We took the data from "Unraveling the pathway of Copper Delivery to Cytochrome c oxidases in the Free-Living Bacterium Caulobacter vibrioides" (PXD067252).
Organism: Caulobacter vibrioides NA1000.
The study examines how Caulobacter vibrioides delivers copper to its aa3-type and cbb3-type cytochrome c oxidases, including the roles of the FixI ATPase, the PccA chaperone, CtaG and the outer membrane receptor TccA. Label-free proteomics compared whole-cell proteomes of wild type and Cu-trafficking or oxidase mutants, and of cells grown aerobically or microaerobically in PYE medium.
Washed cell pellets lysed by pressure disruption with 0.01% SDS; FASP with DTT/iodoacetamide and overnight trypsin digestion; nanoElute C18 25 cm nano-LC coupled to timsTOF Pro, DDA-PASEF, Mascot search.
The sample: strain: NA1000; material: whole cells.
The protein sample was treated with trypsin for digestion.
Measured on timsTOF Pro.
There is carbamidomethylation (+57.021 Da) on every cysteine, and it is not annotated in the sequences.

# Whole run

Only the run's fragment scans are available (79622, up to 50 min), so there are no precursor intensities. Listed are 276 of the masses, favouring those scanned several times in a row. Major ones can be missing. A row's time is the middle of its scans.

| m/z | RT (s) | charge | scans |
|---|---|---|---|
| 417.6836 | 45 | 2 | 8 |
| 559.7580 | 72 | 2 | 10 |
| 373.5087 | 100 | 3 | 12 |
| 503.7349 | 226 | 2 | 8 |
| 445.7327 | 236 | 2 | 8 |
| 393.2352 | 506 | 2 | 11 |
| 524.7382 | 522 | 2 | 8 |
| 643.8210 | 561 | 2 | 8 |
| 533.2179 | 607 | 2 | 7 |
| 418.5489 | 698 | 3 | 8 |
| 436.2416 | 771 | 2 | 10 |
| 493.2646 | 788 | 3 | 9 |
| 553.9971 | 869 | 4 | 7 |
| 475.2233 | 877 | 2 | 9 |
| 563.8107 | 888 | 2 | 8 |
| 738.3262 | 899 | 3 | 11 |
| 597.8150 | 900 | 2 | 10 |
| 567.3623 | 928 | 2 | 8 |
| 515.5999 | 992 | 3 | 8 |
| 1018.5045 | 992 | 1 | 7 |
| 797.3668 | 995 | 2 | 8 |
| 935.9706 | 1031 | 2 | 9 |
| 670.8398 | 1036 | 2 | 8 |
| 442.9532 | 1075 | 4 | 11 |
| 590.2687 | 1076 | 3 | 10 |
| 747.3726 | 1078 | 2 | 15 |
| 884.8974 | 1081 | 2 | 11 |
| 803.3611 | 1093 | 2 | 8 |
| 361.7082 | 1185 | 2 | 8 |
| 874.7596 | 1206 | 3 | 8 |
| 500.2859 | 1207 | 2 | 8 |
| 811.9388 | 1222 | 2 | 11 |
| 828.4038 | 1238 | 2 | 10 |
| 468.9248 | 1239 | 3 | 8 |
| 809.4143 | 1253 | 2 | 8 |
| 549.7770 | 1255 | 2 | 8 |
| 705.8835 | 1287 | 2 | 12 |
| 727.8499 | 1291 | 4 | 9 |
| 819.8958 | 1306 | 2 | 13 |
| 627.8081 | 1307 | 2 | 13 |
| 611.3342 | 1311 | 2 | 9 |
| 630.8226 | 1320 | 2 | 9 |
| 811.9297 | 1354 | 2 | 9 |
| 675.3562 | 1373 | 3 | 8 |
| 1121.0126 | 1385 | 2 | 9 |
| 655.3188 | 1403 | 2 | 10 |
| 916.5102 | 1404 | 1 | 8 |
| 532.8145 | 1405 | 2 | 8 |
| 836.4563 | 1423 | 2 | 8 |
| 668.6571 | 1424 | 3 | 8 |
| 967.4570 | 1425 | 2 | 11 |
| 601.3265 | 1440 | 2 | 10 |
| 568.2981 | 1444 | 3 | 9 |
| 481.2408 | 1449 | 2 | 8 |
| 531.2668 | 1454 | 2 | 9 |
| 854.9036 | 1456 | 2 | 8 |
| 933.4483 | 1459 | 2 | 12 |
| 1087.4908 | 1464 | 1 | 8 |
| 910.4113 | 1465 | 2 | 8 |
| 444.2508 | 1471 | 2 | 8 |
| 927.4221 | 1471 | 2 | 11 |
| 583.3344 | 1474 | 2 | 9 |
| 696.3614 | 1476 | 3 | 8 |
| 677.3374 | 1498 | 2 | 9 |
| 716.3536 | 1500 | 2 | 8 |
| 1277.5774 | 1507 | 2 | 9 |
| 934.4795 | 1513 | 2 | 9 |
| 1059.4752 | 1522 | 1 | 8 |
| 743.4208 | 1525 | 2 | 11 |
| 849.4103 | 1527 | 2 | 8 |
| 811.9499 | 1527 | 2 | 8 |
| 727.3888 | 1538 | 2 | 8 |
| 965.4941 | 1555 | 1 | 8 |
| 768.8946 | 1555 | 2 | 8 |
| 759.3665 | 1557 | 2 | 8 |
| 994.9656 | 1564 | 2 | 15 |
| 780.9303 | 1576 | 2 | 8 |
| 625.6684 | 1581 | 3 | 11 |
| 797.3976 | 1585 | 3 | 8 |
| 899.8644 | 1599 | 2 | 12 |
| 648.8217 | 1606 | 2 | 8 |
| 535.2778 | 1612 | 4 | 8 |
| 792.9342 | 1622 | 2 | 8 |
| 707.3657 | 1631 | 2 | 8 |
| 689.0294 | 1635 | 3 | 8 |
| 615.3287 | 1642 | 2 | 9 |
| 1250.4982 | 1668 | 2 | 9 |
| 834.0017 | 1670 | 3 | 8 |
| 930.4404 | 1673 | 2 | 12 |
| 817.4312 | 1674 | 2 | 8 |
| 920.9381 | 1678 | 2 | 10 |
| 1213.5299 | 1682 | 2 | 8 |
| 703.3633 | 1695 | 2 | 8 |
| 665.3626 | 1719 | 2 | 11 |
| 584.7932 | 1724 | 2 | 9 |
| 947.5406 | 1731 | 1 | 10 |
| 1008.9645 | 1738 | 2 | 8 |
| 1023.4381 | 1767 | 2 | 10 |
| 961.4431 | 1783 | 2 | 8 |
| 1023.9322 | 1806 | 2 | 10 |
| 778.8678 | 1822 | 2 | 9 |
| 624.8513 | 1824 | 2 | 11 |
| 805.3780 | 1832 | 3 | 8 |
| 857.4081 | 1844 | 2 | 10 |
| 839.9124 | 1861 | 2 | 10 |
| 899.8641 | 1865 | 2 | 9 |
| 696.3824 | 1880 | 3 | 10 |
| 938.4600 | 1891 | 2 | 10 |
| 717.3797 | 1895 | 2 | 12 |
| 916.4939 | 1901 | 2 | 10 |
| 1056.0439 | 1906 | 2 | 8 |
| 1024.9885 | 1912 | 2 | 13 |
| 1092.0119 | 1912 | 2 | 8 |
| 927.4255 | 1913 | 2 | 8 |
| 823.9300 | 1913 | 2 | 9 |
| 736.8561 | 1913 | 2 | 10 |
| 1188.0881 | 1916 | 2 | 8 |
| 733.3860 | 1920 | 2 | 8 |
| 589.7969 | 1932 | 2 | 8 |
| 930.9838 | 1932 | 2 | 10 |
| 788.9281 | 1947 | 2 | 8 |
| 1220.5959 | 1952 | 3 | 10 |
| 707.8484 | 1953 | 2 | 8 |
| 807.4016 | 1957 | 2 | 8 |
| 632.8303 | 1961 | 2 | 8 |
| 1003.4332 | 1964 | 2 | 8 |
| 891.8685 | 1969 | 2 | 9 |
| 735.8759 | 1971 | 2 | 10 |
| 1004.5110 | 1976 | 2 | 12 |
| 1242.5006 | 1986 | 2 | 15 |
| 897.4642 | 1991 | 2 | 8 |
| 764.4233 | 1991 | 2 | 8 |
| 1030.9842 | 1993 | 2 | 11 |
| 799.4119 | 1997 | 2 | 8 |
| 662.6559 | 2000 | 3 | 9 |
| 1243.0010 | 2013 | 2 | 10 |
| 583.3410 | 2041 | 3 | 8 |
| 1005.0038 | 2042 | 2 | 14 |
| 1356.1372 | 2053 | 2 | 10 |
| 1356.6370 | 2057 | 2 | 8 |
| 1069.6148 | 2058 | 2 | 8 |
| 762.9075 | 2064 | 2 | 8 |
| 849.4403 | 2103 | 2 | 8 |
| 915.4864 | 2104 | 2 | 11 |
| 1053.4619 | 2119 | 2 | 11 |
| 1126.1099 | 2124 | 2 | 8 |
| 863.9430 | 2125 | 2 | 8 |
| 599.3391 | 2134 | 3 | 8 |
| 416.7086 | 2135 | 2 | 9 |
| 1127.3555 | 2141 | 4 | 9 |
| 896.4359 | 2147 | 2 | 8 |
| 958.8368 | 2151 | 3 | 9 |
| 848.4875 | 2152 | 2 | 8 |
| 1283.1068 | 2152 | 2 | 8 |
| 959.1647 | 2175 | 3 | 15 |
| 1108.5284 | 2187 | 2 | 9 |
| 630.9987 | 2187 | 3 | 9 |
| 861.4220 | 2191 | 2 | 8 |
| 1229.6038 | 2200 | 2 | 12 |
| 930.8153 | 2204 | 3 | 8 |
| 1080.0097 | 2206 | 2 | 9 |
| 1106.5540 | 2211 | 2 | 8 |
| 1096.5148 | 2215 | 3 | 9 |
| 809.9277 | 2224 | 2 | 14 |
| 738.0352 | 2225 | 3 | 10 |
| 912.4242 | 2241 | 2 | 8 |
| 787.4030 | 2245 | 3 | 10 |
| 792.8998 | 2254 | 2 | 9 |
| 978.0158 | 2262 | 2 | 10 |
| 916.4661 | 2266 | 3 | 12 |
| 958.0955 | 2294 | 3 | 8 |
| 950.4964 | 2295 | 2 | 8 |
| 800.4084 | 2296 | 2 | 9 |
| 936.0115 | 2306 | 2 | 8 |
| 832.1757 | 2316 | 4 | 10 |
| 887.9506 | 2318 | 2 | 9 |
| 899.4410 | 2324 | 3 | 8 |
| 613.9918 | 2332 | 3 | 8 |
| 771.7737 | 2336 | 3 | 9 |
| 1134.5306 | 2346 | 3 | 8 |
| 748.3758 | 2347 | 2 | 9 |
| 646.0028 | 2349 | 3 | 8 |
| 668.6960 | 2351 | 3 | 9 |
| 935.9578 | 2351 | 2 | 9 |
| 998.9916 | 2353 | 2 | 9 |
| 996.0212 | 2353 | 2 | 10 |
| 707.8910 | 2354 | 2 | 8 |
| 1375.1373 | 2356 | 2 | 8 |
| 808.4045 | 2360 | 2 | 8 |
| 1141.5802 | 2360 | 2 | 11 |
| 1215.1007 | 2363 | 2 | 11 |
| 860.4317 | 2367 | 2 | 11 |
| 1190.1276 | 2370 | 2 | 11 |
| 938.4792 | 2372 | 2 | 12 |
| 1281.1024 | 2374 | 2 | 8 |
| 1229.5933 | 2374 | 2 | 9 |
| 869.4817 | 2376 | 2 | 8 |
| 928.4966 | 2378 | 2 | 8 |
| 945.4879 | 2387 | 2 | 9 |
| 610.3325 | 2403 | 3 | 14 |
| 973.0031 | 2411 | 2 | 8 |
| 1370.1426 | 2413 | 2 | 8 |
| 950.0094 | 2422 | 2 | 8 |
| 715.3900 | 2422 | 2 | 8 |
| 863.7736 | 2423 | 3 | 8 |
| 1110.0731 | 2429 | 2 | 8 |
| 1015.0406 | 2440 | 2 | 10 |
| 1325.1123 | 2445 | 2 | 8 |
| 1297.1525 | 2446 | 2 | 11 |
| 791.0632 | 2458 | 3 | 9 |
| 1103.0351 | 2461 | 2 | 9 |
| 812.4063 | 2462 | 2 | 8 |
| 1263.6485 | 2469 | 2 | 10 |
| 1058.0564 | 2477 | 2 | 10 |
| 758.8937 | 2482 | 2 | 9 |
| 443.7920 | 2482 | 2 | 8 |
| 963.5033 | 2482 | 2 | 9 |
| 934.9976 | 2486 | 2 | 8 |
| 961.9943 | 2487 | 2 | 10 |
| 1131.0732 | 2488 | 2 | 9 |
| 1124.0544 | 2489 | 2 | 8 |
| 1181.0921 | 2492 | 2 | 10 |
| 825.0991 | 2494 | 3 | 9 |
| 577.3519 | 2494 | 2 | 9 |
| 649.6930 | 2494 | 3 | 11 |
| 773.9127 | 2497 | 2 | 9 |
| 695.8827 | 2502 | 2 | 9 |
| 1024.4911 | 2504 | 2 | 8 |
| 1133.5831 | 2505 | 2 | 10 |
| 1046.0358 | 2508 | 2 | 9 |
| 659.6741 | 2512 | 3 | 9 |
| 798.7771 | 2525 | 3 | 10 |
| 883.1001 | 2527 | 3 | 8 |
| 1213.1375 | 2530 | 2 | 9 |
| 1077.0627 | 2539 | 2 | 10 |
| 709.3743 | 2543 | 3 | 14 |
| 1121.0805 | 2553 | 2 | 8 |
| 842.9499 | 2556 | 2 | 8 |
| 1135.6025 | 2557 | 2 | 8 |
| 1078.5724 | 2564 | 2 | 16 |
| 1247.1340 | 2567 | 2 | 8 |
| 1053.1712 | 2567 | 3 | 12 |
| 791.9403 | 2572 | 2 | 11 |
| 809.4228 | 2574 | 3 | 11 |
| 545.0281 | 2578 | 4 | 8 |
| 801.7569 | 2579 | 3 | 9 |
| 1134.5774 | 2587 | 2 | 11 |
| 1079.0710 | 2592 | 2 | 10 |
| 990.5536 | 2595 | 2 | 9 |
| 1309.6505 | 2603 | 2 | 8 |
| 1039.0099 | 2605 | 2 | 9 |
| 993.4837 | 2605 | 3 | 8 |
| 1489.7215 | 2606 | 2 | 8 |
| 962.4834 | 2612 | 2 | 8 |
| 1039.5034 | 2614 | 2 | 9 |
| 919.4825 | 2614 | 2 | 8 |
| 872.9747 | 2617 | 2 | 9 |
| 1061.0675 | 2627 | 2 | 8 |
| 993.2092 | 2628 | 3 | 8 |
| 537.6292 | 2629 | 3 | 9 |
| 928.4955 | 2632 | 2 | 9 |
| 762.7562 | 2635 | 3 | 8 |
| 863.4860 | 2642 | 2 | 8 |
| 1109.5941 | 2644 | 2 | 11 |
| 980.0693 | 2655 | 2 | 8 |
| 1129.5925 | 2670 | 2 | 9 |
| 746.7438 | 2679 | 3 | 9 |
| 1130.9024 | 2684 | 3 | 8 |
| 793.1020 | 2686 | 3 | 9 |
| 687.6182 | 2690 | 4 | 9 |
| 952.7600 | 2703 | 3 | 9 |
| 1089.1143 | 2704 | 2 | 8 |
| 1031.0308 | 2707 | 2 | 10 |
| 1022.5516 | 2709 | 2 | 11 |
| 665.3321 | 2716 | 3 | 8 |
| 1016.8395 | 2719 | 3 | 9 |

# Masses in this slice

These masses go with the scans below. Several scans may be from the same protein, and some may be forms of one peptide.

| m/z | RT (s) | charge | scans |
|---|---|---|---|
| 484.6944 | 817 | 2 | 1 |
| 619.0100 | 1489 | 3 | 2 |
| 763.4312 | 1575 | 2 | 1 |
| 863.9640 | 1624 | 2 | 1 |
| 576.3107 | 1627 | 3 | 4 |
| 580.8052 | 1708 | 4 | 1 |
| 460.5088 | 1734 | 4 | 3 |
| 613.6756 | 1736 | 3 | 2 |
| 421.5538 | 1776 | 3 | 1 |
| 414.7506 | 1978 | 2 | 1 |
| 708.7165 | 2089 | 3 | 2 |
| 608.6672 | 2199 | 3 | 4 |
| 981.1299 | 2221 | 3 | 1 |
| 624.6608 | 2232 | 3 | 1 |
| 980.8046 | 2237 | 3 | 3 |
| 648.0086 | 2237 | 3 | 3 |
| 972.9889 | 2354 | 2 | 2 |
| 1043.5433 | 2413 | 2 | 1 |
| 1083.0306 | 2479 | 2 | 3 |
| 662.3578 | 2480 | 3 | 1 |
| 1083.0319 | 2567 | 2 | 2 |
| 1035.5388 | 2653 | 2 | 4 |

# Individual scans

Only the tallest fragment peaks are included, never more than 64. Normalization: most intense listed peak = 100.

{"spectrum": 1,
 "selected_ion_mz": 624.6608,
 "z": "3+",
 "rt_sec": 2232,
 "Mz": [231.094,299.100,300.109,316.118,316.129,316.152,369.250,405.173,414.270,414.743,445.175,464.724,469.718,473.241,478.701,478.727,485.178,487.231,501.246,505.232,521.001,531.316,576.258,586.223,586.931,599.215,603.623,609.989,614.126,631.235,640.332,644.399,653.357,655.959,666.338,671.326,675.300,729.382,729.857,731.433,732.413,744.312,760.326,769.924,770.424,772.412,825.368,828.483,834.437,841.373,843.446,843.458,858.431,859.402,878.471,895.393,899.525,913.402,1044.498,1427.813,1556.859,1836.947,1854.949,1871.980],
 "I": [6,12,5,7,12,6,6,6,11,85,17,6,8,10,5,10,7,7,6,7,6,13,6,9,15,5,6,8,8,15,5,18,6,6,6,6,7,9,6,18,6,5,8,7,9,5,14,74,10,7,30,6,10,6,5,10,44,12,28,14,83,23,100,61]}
Suggested sequence: WEEGEKTLAPSLDLVGK 0.99
From: Alkyl hydroperoxide reductase C (CCNA_03012, A0A0H3CDP2)
Annotated peaks: y8++ = 414.743, y15 = 1556.859, y8 = 828.483, precursor = 1871.980, y9 = 899.525, y16++ = 843.446, b9 = 1044.498, y7 = 731.433, y6 = 644.399, b3 = 445.175, b5 = 631.235, y14 = 1427.813, y5 = 531.316, b2 = 316.129, int. KTLA = 414.270, b8-NH3++ = 478.727, y16-H2O++ = 834.437, y15-NH3++ = 770.424, y15-H2O++ = 769.924, b8++ = 487.231, int. SLD = 316.152, b12++ = 671.326

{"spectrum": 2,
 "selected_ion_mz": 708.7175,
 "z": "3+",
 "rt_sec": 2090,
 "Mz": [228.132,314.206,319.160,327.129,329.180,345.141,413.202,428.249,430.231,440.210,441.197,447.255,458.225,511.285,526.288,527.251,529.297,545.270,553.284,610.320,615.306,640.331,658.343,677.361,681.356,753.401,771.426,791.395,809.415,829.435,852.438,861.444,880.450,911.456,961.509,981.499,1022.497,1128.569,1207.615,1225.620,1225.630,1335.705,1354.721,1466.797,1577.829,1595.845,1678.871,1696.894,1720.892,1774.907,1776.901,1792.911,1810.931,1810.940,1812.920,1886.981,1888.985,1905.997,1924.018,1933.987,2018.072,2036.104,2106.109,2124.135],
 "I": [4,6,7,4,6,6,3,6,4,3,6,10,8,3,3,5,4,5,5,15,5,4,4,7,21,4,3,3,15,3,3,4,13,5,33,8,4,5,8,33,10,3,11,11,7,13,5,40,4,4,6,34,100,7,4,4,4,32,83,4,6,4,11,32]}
Suggested sequence: SLINTEIKPFTAQAYKDGK 0.99
From: Alkyl hydroperoxide reductase C (CCNA_03012, A0A0H3CDP2)
Annotated peaks: y16 = 1810.931, y17 = 1924.018, y15 = 1696.894, y16-H2O = 1792.911, y11 = 1225.620, precursor = 2124.135, y17-H2O = 1905.997, y6 = 681.356, y5 = 610.320, y7 = 809.415, y14 = 1595.845, y8 = 880.450, y13 = 1466.797, y4 = 447.255, int. INTE = 458.225, y9 = 981.499, y11-H2O = 1207.615, y3 = 319.160, y14-H2O = 1577.829, y12++ = 677.361, int. NTE = 345.141, b4 = 428.249, b3 = 314.206, int. INT = 329.180, y15-H2O = 1678.871, y10 = 1128.569, int. PFTAQ = 545.270, b5 = 529.297, b6-H2O = 640.331, int. NTE-H2O = 327.129, b6 = 658.343, int. IN = 228.132, y4-NH3 = 430.231, y12-H2O = 1335.705, b7 = 771.426, b5-H2O = 511.285

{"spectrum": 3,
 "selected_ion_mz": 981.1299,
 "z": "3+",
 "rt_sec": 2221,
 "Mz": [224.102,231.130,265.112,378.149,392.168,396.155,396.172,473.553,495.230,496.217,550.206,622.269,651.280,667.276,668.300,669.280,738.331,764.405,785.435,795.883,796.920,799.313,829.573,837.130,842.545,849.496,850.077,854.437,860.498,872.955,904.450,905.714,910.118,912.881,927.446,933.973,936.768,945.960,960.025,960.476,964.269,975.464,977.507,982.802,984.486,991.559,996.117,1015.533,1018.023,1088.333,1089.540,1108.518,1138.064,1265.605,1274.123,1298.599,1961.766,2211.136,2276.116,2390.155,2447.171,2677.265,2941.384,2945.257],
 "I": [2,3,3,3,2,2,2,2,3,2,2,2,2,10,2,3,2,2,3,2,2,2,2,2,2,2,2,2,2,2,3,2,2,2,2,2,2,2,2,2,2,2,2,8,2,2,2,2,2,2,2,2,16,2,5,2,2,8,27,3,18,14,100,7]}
Suggested sequence: YTMVGDPSGQVTN[+0.9840]NFEIM[+15.9949]RPGVGLADR 0.20; alternatively YTMVGDPSGQVTNN[+0.9840]FEIM[+15.9949]RPGVGLADR 0.15; alternatively YTMVGDPSGQ[+0.9840]VTNNFEIM[+15.9949]RPGVGLADR 0.15
Positional isomers that this scan does not fully resolve.
From: Alkyl hydroperoxide reductase C (CCNA_03012, A0A0H3CDP2), if the peptide is right
Annotated peaks under the best match: precursor = 2941.384, y23 = 2447.171, y21++ = 1138.064, y25 = 2677.265, b6 = 667.276, y21-CH4SO = 2211.136, b4 = 495.230, y22 = 2390.155, b3-H2O = 378.149, b3 = 396.155, precursor-NH3+++ = 975.464, y20++ = 1089.540

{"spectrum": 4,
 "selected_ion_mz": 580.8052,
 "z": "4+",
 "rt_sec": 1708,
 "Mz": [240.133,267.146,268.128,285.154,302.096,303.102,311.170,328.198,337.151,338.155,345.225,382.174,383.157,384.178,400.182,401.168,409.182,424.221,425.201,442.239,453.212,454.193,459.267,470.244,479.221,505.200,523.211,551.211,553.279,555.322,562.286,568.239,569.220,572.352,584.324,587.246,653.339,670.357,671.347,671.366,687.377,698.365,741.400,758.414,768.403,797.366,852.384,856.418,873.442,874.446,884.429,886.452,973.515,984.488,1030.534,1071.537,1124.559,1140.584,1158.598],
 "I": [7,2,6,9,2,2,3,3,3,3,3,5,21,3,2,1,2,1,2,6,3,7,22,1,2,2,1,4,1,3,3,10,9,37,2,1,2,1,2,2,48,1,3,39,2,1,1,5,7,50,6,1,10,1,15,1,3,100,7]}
Suggested sequence: YPNVVGRSVADARWFQEGLR 0.90
From: Methyl-accepting chemotaxis protein (CCNA_00160, A0A0H3C641)
Annotated peaks: b11-H2O = 1140.584, y15++ = 874.446, y18+++ = 687.377, y18++ = 1030.534, y17++ = 973.515, b11 = 1158.598, b8 = 873.442, b8-NH3 = 856.418, y3 = 345.225, int. PNV = 311.170, y3-NH3 = 328.198, b7-H2O = 768.403, y5-H2O = 584.324
Probable co-eluting peptide: QGVDADINGLR (2+), giving b3 = 285.154, b4 = 400.182, y4 = 459.267, y5 = 572.352, y7 = 758.414

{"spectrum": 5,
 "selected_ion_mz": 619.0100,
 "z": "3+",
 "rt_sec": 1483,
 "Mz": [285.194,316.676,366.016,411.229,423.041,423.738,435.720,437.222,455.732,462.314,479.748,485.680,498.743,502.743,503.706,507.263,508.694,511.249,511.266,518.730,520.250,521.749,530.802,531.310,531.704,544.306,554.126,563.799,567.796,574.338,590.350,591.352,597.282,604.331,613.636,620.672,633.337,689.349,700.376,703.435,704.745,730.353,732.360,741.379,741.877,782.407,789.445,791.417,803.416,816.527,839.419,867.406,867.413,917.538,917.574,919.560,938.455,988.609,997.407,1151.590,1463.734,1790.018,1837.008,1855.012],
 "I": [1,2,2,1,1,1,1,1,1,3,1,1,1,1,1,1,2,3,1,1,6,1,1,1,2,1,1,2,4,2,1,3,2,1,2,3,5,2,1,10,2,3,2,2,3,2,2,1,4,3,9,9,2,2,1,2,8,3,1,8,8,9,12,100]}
Suggested sequence: TIRPM[+15.9949]DHATILESVKK 0.90
From: Pyruvate dehydrogenase E1 component subunit beta (CCNA_01800, A0A0H3C950)
Annotated peaks: precursor = 1855.012, y6 = 703.435, a7 = 839.419, b13-H2O = 1463.734, b8 = 938.455, b9++ = 520.250, b11++ = 633.337, b7-CH4SO = 803.416, b10-H2O++ = 567.796, b9-H2O++ = 511.249, y7 = 816.527, b6 = 730.353, b13++ 13C = 741.877, y9 = 988.609, b13++ = 741.379, b7 = 867.413, b13-H2O++ = 732.360, b14-NH3++ = 782.407, b12-NH3++ = 689.349, y5 = 590.350, y8 = 917.574

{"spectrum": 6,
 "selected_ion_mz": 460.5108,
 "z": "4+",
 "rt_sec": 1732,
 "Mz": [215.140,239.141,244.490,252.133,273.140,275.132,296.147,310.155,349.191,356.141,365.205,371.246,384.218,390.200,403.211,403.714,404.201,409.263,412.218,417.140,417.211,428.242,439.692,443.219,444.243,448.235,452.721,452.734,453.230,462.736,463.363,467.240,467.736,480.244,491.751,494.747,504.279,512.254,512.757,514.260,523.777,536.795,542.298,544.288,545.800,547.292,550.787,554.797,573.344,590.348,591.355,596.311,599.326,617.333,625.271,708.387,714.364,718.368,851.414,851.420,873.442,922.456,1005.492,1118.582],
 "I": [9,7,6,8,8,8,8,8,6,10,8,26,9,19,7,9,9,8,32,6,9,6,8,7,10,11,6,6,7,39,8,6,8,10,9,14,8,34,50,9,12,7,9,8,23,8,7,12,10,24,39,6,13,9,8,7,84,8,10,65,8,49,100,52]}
Against scan 5, the neutral mass is about 15.99 Da lighter. The peaks in common include that scan's y5. Moved by the same mass, divided by the ion's charge: scan 5's b6 to 714.364, b7 to 851.420, b8 to 922.456, b9++ to 512.254.
Suggested sequence: TIRPMDHATILESVKK 0.99
From: Pyruvate dehydrogenase E1 component subunit beta (CCNA_01800, A0A0H3C950)
Annotated peaks: b9-H2O = 1005.492, b6 = 714.364, b7 = 851.420, b10-H2O = 1118.582, b8 = 922.456, b9++ = 512.254, b3 = 371.246, y5 = 590.348, b5 = 599.326, int. ESVK = 444.243, y14+++ = 542.298, b2 = 215.140, b7-H2O++ = 417.211, b8-H2O++ = 452.721

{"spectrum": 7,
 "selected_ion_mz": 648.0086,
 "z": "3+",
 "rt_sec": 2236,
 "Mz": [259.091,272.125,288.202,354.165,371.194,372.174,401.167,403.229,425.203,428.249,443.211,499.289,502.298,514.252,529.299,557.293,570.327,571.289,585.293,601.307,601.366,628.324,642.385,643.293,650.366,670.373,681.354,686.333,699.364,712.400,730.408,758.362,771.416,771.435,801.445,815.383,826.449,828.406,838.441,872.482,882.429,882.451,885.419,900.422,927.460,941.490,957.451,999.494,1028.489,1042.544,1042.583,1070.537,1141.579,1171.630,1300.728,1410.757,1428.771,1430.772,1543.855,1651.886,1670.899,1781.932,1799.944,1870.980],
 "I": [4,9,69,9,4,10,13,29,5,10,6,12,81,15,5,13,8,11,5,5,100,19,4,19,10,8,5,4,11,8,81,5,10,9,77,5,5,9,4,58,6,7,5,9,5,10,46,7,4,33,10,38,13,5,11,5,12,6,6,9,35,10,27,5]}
Suggested sequence: AAEELEKEGIAAEVVDLR 0.99
From: Pyruvate dehydrogenase E1 component subunit beta (CCNA_01800, A0A0H3C950)
Annotated peaks: y5 = 601.366, y6 = 730.408, y4 = 502.298, y7 = 801.445, y2 = 288.202, y8 = 872.482, b9 = 957.451, b10 = 1070.537, y15 = 1670.899, a10 = 1042.544, y3 = 403.229, y16 = 1799.944, b6 = 643.293, b5 = 514.252, b4 = 401.167, b11 = 1141.579, y13 = 1428.771, b11++ = 571.289, int. KEGI = 428.249, y10 = 1042.583, int. EEL = 372.174, y16-H2O = 1781.932, y12++ = 650.366, b3 = 272.125, b8 = 900.422, y14++ = 771.435, int. EEL-H2O = 354.165, y6-H2O = 712.400, int. AEEL = 443.211, b8-H2O = 882.429, y11 = 1171.630, y17 = 1870.980, y13-H2O = 1410.757, int. EE = 259.091, int. EGIA = 371.194

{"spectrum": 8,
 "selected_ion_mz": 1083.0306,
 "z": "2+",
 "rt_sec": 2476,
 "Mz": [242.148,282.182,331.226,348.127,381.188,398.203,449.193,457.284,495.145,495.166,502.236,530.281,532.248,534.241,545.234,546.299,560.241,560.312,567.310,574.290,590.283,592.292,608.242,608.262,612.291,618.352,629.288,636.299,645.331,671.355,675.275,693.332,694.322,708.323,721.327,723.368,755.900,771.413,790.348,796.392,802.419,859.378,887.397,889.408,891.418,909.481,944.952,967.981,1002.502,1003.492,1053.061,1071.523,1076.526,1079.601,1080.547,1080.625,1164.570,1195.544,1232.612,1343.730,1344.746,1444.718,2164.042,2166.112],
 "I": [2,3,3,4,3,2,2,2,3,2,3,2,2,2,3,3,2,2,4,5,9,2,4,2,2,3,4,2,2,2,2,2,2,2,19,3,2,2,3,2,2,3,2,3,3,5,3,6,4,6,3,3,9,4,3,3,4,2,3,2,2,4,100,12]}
Suggested sequence: MTDILM[+15.9949]PALSPTMEEGTLAK 0.90
From: Pyruvate dehydrogenase E1 component subunit beta (CCNA_01800, A0A0H3C950)
Annotated peaks: b6 = 721.327, y10 = 1076.526, b5 = 574.290, y17++ = 909.481, y14 = 1444.718, b9 = 1002.502, b3 = 348.127, b8 = 889.408, y6 = 618.352, a5 = 546.299, b10-H2O = 1071.523, a6 = 693.332, y15++ = 796.392

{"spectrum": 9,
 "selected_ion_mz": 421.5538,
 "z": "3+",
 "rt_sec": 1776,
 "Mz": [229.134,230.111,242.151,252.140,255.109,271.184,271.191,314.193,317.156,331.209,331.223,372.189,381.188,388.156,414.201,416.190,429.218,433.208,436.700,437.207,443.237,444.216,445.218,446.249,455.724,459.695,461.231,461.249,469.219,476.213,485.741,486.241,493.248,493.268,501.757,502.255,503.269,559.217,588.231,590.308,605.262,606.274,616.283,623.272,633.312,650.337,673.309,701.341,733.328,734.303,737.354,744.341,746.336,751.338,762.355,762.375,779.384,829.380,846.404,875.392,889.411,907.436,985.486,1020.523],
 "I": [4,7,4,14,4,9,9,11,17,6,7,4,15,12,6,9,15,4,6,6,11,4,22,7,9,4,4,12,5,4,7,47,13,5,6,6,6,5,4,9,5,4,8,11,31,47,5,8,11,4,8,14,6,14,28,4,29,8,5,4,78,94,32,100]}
Suggested sequence: ELLQEFGDRR 0.99
From: Pyruvate dehydrogenase E1 component subunit beta (CCNA_01800, A0A0H3C950)
Annotated peaks: y8 = 1020.523, y7 = 907.436, y4-NH3 = 486.241, y5 = 650.337, y5-NH3 = 633.312, y6 = 779.384, y6-NH3 = 762.355, y7-H2O++ = 445.218, y5-NH3++ = 317.156, y3-NH3 = 429.218, y6-H2O++ = 381.188, y4++ = 252.140, y2-NH3 = 314.193, y2 = 331.223, y3 = 446.249, y8-NH3++ = 502.255, y8-H2O++ = 501.757, y4 = 503.269, int. LQ = 242.151

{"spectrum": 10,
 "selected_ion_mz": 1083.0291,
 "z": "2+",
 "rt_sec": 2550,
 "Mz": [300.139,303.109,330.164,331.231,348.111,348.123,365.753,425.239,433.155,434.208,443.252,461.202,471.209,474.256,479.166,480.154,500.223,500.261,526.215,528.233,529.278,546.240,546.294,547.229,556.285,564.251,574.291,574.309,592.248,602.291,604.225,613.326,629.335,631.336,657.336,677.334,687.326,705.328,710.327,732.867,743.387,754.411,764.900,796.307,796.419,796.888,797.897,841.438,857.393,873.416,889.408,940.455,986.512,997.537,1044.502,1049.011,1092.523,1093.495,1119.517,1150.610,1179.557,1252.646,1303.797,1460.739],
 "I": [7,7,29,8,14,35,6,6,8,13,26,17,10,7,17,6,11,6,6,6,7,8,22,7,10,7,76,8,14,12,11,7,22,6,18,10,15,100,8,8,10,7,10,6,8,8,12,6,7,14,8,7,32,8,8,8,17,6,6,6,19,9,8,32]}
Suggested sequence: MTDILMPALSPTM[+15.9949]EEGTLAK 0.90
From: Pyruvate dehydrogenase E1 component subunit beta (CCNA_01800, A0A0H3C950)
Annotated peaks: b6 = 705.328, b5 = 574.291, b3 = 348.123, y14 = 1460.739, b9 = 986.512, int. TDI = 330.164, int. TDIL = 443.252, a5 = 546.294, y11 = 1179.557, b4 = 461.202, y10 = 1092.523, b6-H2O = 687.326, b8 = 873.416, int. PTM[+15.9949]EE = 604.225, b5-H2O = 556.285, a6 = 677.334, y3 = 331.231, int. MPA = 300.139

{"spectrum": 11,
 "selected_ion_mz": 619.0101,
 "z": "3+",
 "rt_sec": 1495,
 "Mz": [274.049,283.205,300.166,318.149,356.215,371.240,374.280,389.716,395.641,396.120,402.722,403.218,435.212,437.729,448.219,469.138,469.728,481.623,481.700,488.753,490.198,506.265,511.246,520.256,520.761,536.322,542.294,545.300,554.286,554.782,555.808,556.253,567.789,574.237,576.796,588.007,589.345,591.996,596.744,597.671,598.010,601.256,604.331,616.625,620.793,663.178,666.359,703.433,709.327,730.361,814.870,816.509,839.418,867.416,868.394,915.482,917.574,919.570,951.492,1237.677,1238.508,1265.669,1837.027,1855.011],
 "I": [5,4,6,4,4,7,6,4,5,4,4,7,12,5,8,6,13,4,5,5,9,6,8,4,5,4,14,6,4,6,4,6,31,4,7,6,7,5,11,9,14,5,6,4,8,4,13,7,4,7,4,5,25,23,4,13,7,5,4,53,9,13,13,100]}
The same precursor as scan 5 and at about the same time. Recurring here: that scan's b6, b7, b9++, y6, y7 and y8.
Suggested sequence: TIRPM[+15.9949]DHATILESVKK 0.99
From: Pyruvate dehydrogenase E1 component subunit beta (CCNA_01800, A0A0H3C950)
Annotated peaks: precursor = 1855.011, a11 = 1237.677, b10-H2O++ = 567.789, a7 = 839.418, b7 = 867.416, b8++ = 469.728, b11 = 1265.669, b6-CH4SO = 666.359, b9-H2O++ = 511.246, b10++ = 576.796, b6 = 730.361, y6 = 703.433, y8 = 917.574, b3 = 371.240, y3 = 374.280, b9++ 13C = 520.761, y7 = 816.509, b9++ = 520.256

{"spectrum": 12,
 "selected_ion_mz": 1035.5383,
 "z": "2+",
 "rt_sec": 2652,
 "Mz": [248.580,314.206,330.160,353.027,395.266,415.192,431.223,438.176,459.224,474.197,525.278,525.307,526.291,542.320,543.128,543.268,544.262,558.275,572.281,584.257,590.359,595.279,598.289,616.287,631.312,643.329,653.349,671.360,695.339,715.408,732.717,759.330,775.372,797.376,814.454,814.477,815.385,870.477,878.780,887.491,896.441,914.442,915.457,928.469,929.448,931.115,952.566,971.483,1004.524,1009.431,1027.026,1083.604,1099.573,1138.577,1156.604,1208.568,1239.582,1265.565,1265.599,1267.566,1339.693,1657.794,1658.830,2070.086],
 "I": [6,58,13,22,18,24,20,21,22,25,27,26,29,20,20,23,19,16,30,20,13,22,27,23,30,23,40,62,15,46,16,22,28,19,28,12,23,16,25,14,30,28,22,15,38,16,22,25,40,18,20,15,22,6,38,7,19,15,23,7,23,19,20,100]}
Suggested sequence: LVTVEEGWGPMGVGAEIVAR 0.90
From: Pyruvate dehydrogenase E1 component subunit beta (CCNA_01800, A0A0H3C950)
Annotated peaks: b6 = 671.360, b3 = 314.206, y7 = 715.408, b6-H2O = 653.349, y18++ = 929.448, y12 = 1156.604, b8-H2O = 896.441, b9 = 971.483, y11 = 1099.573, precursor-NH3++ = 1027.026, b5 = 542.320, y16 = 1657.794, b4-H2O = 395.266, y8 = 814.477

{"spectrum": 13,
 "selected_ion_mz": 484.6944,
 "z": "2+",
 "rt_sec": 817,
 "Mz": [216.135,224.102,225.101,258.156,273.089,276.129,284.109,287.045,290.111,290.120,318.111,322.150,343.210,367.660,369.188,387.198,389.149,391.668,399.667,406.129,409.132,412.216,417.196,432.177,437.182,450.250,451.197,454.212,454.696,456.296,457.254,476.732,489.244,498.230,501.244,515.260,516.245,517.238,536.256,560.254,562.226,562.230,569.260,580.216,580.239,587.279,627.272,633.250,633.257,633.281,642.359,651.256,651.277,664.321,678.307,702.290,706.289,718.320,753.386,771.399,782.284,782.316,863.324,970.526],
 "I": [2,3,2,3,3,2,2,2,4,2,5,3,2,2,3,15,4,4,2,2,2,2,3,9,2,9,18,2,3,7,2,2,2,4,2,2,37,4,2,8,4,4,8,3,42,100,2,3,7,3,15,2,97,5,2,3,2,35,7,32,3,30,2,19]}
Suggested sequence: DAMAEEM[+15.9949]R 0.99
From: Pyruvate dehydrogenase E1 component subunit beta (CCNA_01800, A0A0H3C950)
Annotated peaks: y5-CH4SO = 587.279, y5 = 651.277, y4 = 580.239, y4-CH4SO = 516.245, y6-CH4SO = 718.320, y6 = 782.316, y3 = 451.197, y3-CH4SO = 387.198, b3 = 318.111, b4 = 389.149, y4-H2O = 562.230, y2-CH4SO = 258.156, int. EEM[+15.9949] = 406.129, a3 = 290.120

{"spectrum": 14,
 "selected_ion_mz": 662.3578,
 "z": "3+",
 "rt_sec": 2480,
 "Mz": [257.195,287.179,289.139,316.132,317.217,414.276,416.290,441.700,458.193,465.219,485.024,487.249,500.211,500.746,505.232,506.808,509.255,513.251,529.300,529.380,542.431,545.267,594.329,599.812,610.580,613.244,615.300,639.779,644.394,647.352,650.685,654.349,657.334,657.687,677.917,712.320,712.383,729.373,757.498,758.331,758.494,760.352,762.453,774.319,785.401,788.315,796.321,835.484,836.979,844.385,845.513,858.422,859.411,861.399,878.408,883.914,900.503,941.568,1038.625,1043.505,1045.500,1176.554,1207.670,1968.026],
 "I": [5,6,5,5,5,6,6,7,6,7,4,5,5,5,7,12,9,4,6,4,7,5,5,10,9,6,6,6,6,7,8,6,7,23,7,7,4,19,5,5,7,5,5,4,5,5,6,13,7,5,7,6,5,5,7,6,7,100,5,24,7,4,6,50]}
Compared with scan 1, the neutral mass is about 113.09 Da heavier. Recurring here: that scan's b2. Shifted by that mass: scan 1's y5 to 644.394 (y6 here), y6 to 757.498 (y7 here), y8 to 941.568 (y9 here).
Suggested sequence: WEEGEKTLAPSLDLVGKI 0.90
From: Alkyl hydroperoxide reductase C (CCNA_03012, A0A0H3CDP2)
Annotated peaks: y9 = 941.568, y16++ = 835.484, y10++ = 506.808, y13++ = 677.917, y4 = 416.290, y6 = 644.394, int. KTLA = 414.276, y7 = 757.498, b14++ = 785.401, b2 = 316.132, y15-NH3++ = 762.453, y3 = 317.217, y5 = 529.380

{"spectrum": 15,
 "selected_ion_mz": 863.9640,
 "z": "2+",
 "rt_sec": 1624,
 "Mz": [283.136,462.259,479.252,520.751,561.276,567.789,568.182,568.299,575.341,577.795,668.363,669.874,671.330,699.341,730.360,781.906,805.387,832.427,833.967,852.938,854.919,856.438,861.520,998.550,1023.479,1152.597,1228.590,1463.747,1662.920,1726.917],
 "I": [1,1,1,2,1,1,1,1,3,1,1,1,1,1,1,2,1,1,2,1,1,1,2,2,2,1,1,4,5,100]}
Compared with scan 5, this peptide measures about 128.09 Da lighter. Recurring here: scan 5's b6. Moved by the same mass: scan 5's y5 to 462.259 (y4 here), y6 to 575.341 (y5 here).
Suggested sequence: TIRPM[+15.9949]DHATILESVK 0.60
From: Pyruvate dehydrogenase E1 component subunit beta (CCNA_01800, A0A0H3C950), if the peptide is right
Annotated peaks: precursor = 1726.917, b13-H2O = 1463.747, y5 = 575.341, b14-H2O++ = 781.906, b6 = 730.360, b10 = 1152.597, y4 = 462.259, b10-H2O++ = 567.789

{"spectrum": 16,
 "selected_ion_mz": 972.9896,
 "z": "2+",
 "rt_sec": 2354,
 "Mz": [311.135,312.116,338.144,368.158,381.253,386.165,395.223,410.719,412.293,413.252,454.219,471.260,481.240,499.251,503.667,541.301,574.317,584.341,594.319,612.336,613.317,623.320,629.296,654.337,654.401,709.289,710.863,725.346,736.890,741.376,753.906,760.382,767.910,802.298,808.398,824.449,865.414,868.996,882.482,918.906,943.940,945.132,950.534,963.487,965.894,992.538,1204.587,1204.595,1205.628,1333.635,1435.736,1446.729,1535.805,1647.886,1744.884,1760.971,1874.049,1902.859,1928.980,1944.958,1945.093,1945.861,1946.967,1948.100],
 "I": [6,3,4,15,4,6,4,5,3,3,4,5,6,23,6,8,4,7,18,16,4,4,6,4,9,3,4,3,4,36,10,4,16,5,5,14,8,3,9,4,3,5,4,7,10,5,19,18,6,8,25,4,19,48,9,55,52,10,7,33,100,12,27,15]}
Suggested sequence: EAQGLIEPELGWSASTTR 0.90
From: CopY/TcrY-family transcriptional regulator (CCNA_03252, A0A0H3CCU4)
Annotated peaks: b7 = 741.376, precursor = 1944.958, b5 = 499.251, y11 = 1204.595, b6-H2O = 594.319, b6 = 612.336, b4-H2O = 368.158, y16 = 1744.884, y8 = 865.414, y12 = 1333.635, a6 = 584.341, b5-H2O = 481.240, b3-H2O = 311.135, b4 = 386.165, y7 = 808.398, y13 = 1446.729, b3-NH3 = 312.116

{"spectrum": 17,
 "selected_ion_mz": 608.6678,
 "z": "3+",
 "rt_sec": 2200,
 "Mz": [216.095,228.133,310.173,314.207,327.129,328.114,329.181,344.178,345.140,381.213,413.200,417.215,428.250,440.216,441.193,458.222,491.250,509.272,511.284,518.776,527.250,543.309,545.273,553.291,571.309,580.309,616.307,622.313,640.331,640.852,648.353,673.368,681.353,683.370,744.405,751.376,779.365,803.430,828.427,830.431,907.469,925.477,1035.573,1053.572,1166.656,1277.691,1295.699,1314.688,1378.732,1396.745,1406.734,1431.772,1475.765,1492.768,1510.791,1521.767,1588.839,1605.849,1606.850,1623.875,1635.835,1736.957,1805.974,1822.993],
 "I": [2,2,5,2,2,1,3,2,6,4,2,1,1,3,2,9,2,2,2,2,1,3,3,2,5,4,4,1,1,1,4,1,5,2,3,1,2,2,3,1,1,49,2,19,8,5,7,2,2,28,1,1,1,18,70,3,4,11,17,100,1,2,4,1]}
Relative to scan 2, this peptide measures about 300.15 Da lighter. Shared peaks include scan 2's b3 and b4. Shifted by that mass: that scan's y5 to 310.173 (y2 here), y6 to 381.213 (y3 here), y7 to 509.272 (y4 here), y8 to 580.309 (y5 here), y9 to 681.353 (y6 here).
Suggested sequence: SLINTEIKPFTAQAYK 0.99
From: Alkyl hydroperoxide reductase C (CCNA_03012, A0A0H3CDP2)
Annotated peaks: y14 = 1623.875, y13 = 1510.791, y8 = 925.477, y12 = 1396.745, y9 = 1053.572, y13-H2O = 1492.768, y14-NH3 = 1606.850, y14-H2O = 1605.849, int. INTE = 458.222, y10 = 1166.656, y11 = 1295.699, int. NTE = 345.140, y2 = 310.173, y6 = 681.353, y11-H2O = 1277.691, y3 = 381.213, int. PFTAQA = 616.307, y5 = 580.309, y11++ = 648.353, y7 = 828.427, int. INT = 329.181, int. PFTAQ = 545.273, int. TEI = 344.178, y4 = 509.272, y12-H2O = 1378.732, y15 = 1736.957, int. IN = 228.133, int. NTE-H2O = 327.129, y14-H2O++ = 803.430, b3 = 314.207, b5-H2O = 511.284, y9-NH3++ = 518.776, b6-H2O = 640.331, y8-H2O = 907.469, b4 = 428.250, int. PFTA = 417.215

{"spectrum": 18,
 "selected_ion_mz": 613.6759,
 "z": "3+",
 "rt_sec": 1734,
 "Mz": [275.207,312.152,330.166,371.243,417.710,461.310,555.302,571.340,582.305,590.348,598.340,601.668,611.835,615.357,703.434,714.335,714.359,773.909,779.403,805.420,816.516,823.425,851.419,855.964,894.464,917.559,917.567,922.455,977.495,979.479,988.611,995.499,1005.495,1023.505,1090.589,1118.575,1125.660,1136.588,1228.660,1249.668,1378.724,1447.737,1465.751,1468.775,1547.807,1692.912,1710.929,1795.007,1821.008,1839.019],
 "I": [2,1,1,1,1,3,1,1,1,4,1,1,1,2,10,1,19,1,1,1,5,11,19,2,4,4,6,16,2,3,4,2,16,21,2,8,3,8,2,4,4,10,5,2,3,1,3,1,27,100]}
Same neutral mass as scan 6, in a different charge state and at about the same time. The peaks in common include that scan's b3, b6, b7, b8 and y5.
Suggested sequence: TIRPMDHATILESVKK 0.99
From: Pyruvate dehydrogenase E1 component subunit beta (CCNA_01800, A0A0H3C950)
Annotated peaks: precursor = 1839.019, b9 = 1023.505, b7 = 851.419, b6 = 714.359, b8 = 922.455, b9-H2O = 1005.495, a7 = 823.425, b13-H2O = 1447.737, y6 = 703.434, b10 = 1136.588, b10-H2O = 1118.575, y8 = 917.567, y7 = 816.516, b13 = 1465.751, b12 = 1378.724, y5 = 590.348, b11 = 1249.668, a8 = 894.464, y9 = 988.611, y10 = 1125.660, y4 = 461.310, b14-NH3 = 1547.807, y2 = 275.207, y13 = 1468.775, b15 = 1692.912, y11-H2O++ = 611.835, b14-H2O++ = 773.909, int. LES = 330.166, b3 = 371.243, b5-NH3 = 582.305

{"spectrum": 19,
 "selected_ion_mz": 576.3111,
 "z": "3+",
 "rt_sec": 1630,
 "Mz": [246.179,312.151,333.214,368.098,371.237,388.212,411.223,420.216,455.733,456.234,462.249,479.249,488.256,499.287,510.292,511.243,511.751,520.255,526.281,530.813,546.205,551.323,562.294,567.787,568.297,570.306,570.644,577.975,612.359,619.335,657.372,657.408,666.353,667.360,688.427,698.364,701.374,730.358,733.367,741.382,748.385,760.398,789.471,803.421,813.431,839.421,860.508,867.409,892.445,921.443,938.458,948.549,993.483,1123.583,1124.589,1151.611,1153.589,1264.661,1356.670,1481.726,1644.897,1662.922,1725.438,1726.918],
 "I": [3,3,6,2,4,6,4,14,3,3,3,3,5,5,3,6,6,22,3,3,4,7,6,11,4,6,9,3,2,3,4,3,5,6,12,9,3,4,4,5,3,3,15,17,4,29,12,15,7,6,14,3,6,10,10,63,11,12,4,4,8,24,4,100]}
Against scan 5, the neutral mass is about 128.10 Da lighter. Shared peaks include scan 5's b6, b7, b8, b9++ and b13++. Moved by the same mass: scan 5's y5 to 462.249 (y4 here), y7 to 688.427 (y6 here), y8 to 789.471 (y7 here), y9 to 860.508 (y8 here).
Suggested sequence: TIRPM[+15.9949]DHATILESVK 0.99
From: Pyruvate dehydrogenase E1 component subunit beta (CCNA_01800, A0A0H3C950)
Annotated peaks: precursor = 1726.918, a7 = 839.421, b9++ = 520.255, y7 = 789.471, b7 = 867.409, b8 = 938.458, y6 = 688.427, y8 = 860.508, b10-H2O++ = 567.787, precursor-NH3+++ = 570.644, y3 = 333.214, precursor-H2O+++ = 570.306, b9-H2O++ = 511.243, b6-CH4SO = 666.353, y9++ = 499.287, b13++ = 741.382, b3 = 371.237, b13 = 1481.726, y12 = 1356.670, y14++ = 813.431, b6 = 730.358, y4 = 462.249, y2 = 246.179, y13-NH3++ = 748.385

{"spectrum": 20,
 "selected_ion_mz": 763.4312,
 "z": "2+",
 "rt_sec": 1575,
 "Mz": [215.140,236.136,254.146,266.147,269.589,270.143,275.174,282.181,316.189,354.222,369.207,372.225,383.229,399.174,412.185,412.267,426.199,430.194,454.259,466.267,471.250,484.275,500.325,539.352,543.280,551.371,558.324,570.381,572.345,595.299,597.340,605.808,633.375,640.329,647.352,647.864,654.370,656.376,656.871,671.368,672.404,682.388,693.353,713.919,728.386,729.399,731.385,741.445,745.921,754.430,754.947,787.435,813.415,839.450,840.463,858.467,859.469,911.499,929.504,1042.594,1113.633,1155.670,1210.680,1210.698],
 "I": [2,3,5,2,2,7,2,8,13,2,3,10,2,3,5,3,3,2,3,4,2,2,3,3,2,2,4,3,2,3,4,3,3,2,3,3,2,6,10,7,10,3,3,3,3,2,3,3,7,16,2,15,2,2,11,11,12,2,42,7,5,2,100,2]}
Suggested sequence: TLTPAIAADTAKPAGK 0.90
Annotated peaks: y13 = 1210.680, y10 = 929.504, precursor-H2O++ = 754.430, y8 = 787.435, b3 = 316.189, y9 13C = 859.469, y9 = 858.467, y9-H2O = 840.463, y4 = 372.225, y7 = 672.404, int. PAI = 282.181, y11 = 1042.594, int. TPA = 270.143, y14++ = 656.376, y12 = 1113.633, b5-H2O = 466.267, y13-NH3++ = 597.340, y14-H2O++ = 647.352, y14-NH3++ = 647.864, y5 = 500.325, y10-H2O = 911.499, int. LTPA = 383.229, b5 = 484.275, b2 = 215.140, y3 = 275.174

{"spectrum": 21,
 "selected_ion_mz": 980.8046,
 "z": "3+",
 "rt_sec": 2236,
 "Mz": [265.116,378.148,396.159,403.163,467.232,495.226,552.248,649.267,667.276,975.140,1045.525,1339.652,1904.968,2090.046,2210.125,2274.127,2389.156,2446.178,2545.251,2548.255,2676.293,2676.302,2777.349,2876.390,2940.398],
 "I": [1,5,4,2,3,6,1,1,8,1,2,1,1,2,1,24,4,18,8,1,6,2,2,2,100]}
Suggested sequence: YTMVGDPSGQVTNNFEIM[+15.9949]RPGVGLADR 0.90
From: Alkyl hydroperoxide reductase C (CCNA_03012, A0A0H3CDP2)
Annotated peaks: precursor = 2940.398, y21 = 2274.127, y23 = 2446.178, b6 = 667.276, y24 = 2545.251, y25 = 2676.293, b4 = 495.226, b3-H2O = 378.148, y22 = 2389.156, b3 = 396.159, a4 = 467.232, y19 = 2090.046, y26 = 2777.349, y19++ = 1045.525, int. MVGD = 403.163, b5 = 552.248, b6-H2O = 649.267, y21-CH4SO = 2210.125, y17 = 1904.968, b2 = 265.116

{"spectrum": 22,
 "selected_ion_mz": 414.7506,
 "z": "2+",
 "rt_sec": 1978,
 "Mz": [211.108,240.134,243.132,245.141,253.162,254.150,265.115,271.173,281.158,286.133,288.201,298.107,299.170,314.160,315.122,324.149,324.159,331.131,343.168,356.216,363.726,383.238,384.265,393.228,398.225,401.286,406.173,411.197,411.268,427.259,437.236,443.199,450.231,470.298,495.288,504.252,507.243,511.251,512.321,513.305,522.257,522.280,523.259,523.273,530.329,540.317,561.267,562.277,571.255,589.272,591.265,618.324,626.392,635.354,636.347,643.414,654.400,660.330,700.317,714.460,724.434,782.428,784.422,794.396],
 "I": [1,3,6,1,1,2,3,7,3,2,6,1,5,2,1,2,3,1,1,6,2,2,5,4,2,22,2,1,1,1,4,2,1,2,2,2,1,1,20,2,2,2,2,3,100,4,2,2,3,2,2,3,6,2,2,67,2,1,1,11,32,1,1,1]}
Suggested sequence: NAIELLR 0.99
From: Alkyl hydroperoxide reductase C (CCNA_03012, A0A0H3CDP2)
Annotated peaks: y4 = 530.329, y5 = 643.414, y3 = 401.286, y4-H2O = 512.321, y6 = 714.460, a3 = 271.173, y2 = 288.201, y5-NH3 = 626.392, int. IE = 243.132, int. IEL = 356.216, y3-NH3 = 384.265, b3 = 299.170, b3-H2O = 281.158, y4-NH3 = 513.305

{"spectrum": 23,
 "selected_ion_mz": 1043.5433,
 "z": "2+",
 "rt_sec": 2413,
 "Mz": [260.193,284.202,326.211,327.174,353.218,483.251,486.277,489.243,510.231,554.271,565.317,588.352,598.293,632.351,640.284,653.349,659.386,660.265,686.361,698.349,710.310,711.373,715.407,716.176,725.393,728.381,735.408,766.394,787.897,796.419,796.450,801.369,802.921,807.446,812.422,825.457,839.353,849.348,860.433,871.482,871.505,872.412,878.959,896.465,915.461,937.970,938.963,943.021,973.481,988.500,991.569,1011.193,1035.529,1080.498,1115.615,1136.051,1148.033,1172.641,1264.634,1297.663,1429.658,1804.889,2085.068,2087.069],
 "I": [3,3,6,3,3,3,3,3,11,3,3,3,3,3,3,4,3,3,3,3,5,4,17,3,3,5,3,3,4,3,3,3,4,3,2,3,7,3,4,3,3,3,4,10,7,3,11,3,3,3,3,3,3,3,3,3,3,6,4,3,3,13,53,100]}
Suggested sequence: LVTVEEGWGPM[+15.9949]GVGAEIVAR 0.60
From: Pyruvate dehydrogenase E1 component subunit beta (CCNA_01800, A0A0H3C950), if the peptide is right
Annotated peaks: y7 = 715.407, b8-H2O = 896.465, b7 = 728.381, b6-H2O = 653.349, y9 = 871.505
Probable co-eluting peptide: IVASGGPELALQLEAEGYDR (2+), giving y4 = 510.231, y6 = 710.310, y7 = 839.353, y9 = 1080.498

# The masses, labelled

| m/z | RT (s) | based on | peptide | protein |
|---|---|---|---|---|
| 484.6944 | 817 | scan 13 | DAMAEEM[+15.9949]R | Pyruvate dehydrogenase E1 component subunit beta (A0A0H3C950) |
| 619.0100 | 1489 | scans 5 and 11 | TIRPM[+15.9949]DHATILESVKK | Pyruvate dehydrogenase E1 component subunit beta (A0A0H3C950) |
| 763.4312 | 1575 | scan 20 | TLTPAIAADTAKPAGK | - |
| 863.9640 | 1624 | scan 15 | TIRPM[+15.9949]DHATILESVK (uncertain) | Pyruvate dehydrogenase E1 component subunit beta (A0A0H3C950), if the peptide is right |
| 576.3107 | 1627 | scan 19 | TIRPM[+15.9949]DHATILESVK | Pyruvate dehydrogenase E1 component subunit beta (A0A0H3C950) |
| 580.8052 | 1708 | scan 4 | YPNVVGRSVADARWFQEGLR | Methyl-accepting chemotaxis protein (A0A0H3C641) |
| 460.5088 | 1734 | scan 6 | TIRPMDHATILESVKK | Pyruvate dehydrogenase E1 component subunit beta (A0A0H3C950) |
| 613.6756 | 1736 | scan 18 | TIRPMDHATILESVKK | Pyruvate dehydrogenase E1 component subunit beta (A0A0H3C950) |
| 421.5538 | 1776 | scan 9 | ELLQEFGDRR | Pyruvate dehydrogenase E1 component subunit beta (A0A0H3C950) |
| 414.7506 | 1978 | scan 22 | NAIELLR | Alkyl hydroperoxide reductase C (A0A0H3CDP2) |
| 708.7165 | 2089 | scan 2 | SLINTEIKPFTAQAYKDGK | Alkyl hydroperoxide reductase C (A0A0H3CDP2) |
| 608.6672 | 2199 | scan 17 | SLINTEIKPFTAQAYK | Alkyl hydroperoxide reductase C (A0A0H3CDP2) |
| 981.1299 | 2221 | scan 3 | YTMVGDPSGQVTN[+0.9840]NFEIM[+15.9949]RPGVGLADR (only a guess) | Alkyl hydroperoxide reductase C (A0A0H3CDP2), if the peptide is right |
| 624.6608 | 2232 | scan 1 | WEEGEKTLAPSLDLVGK | Alkyl hydroperoxide reductase C (A0A0H3CDP2) |
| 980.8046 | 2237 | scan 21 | YTMVGDPSGQVTNNFEIM[+15.9949]RPGVGLADR | Alkyl hydroperoxide reductase C (A0A0H3CDP2) |
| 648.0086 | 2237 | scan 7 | AAEELEKEGIAAEVVDLR | Pyruvate dehydrogenase E1 component subunit beta (A0A0H3C950) |
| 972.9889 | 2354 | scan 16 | EAQGLIEPELGWSASTTR | CopY/TcrY-family transcriptional regulator (A0A0H3CCU4) |
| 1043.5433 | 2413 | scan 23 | LVTVEEGWGPM[+15.9949]GVGAEIVAR (uncertain) | Pyruvate dehydrogenase E1 component subunit beta (A0A0H3C950), if the peptide is right |
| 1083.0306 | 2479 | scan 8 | MTDILM[+15.9949]PALSPTMEEGTLAK | Pyruvate dehydrogenase E1 component subunit beta (A0A0H3C950) |
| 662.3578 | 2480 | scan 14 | WEEGEKTLAPSLDLVGKI | Alkyl hydroperoxide reductase C (A0A0H3CDP2) |
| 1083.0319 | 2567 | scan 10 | MTDILMPALSPTM[+15.9949]EEGTLAK | Pyruvate dehydrogenase E1 component subunit beta (A0A0H3C950) |
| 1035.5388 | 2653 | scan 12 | LVTVEEGWGPMGVGAEIVAR | Pyruvate dehydrogenase E1 component subunit beta (A0A0H3C950) |

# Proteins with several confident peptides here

- Scans 1, 2, 14, 17, 21 and 22: 6 peptides of Alkyl hydroperoxide reductase C (CCNA_03012, A0A0H3CDP2). These scans cover residues 2-20, 94-120, 144-150 and 170-187 of its 187 residues. Scan 3 may belong here too.
- Scans 5, 6, 7, 8, 9, 10, 11, 12, 13, 18 and 19: 7 peptides of Pyruvate dehydrogenase E1 component subunit beta (CCNA_01800, A0A0H3C950). These scans cover residues 1-20, 136-143, 167-176, 344-377 and 381-400 of its 450 residues. Scans 15 and 23 may belong here too.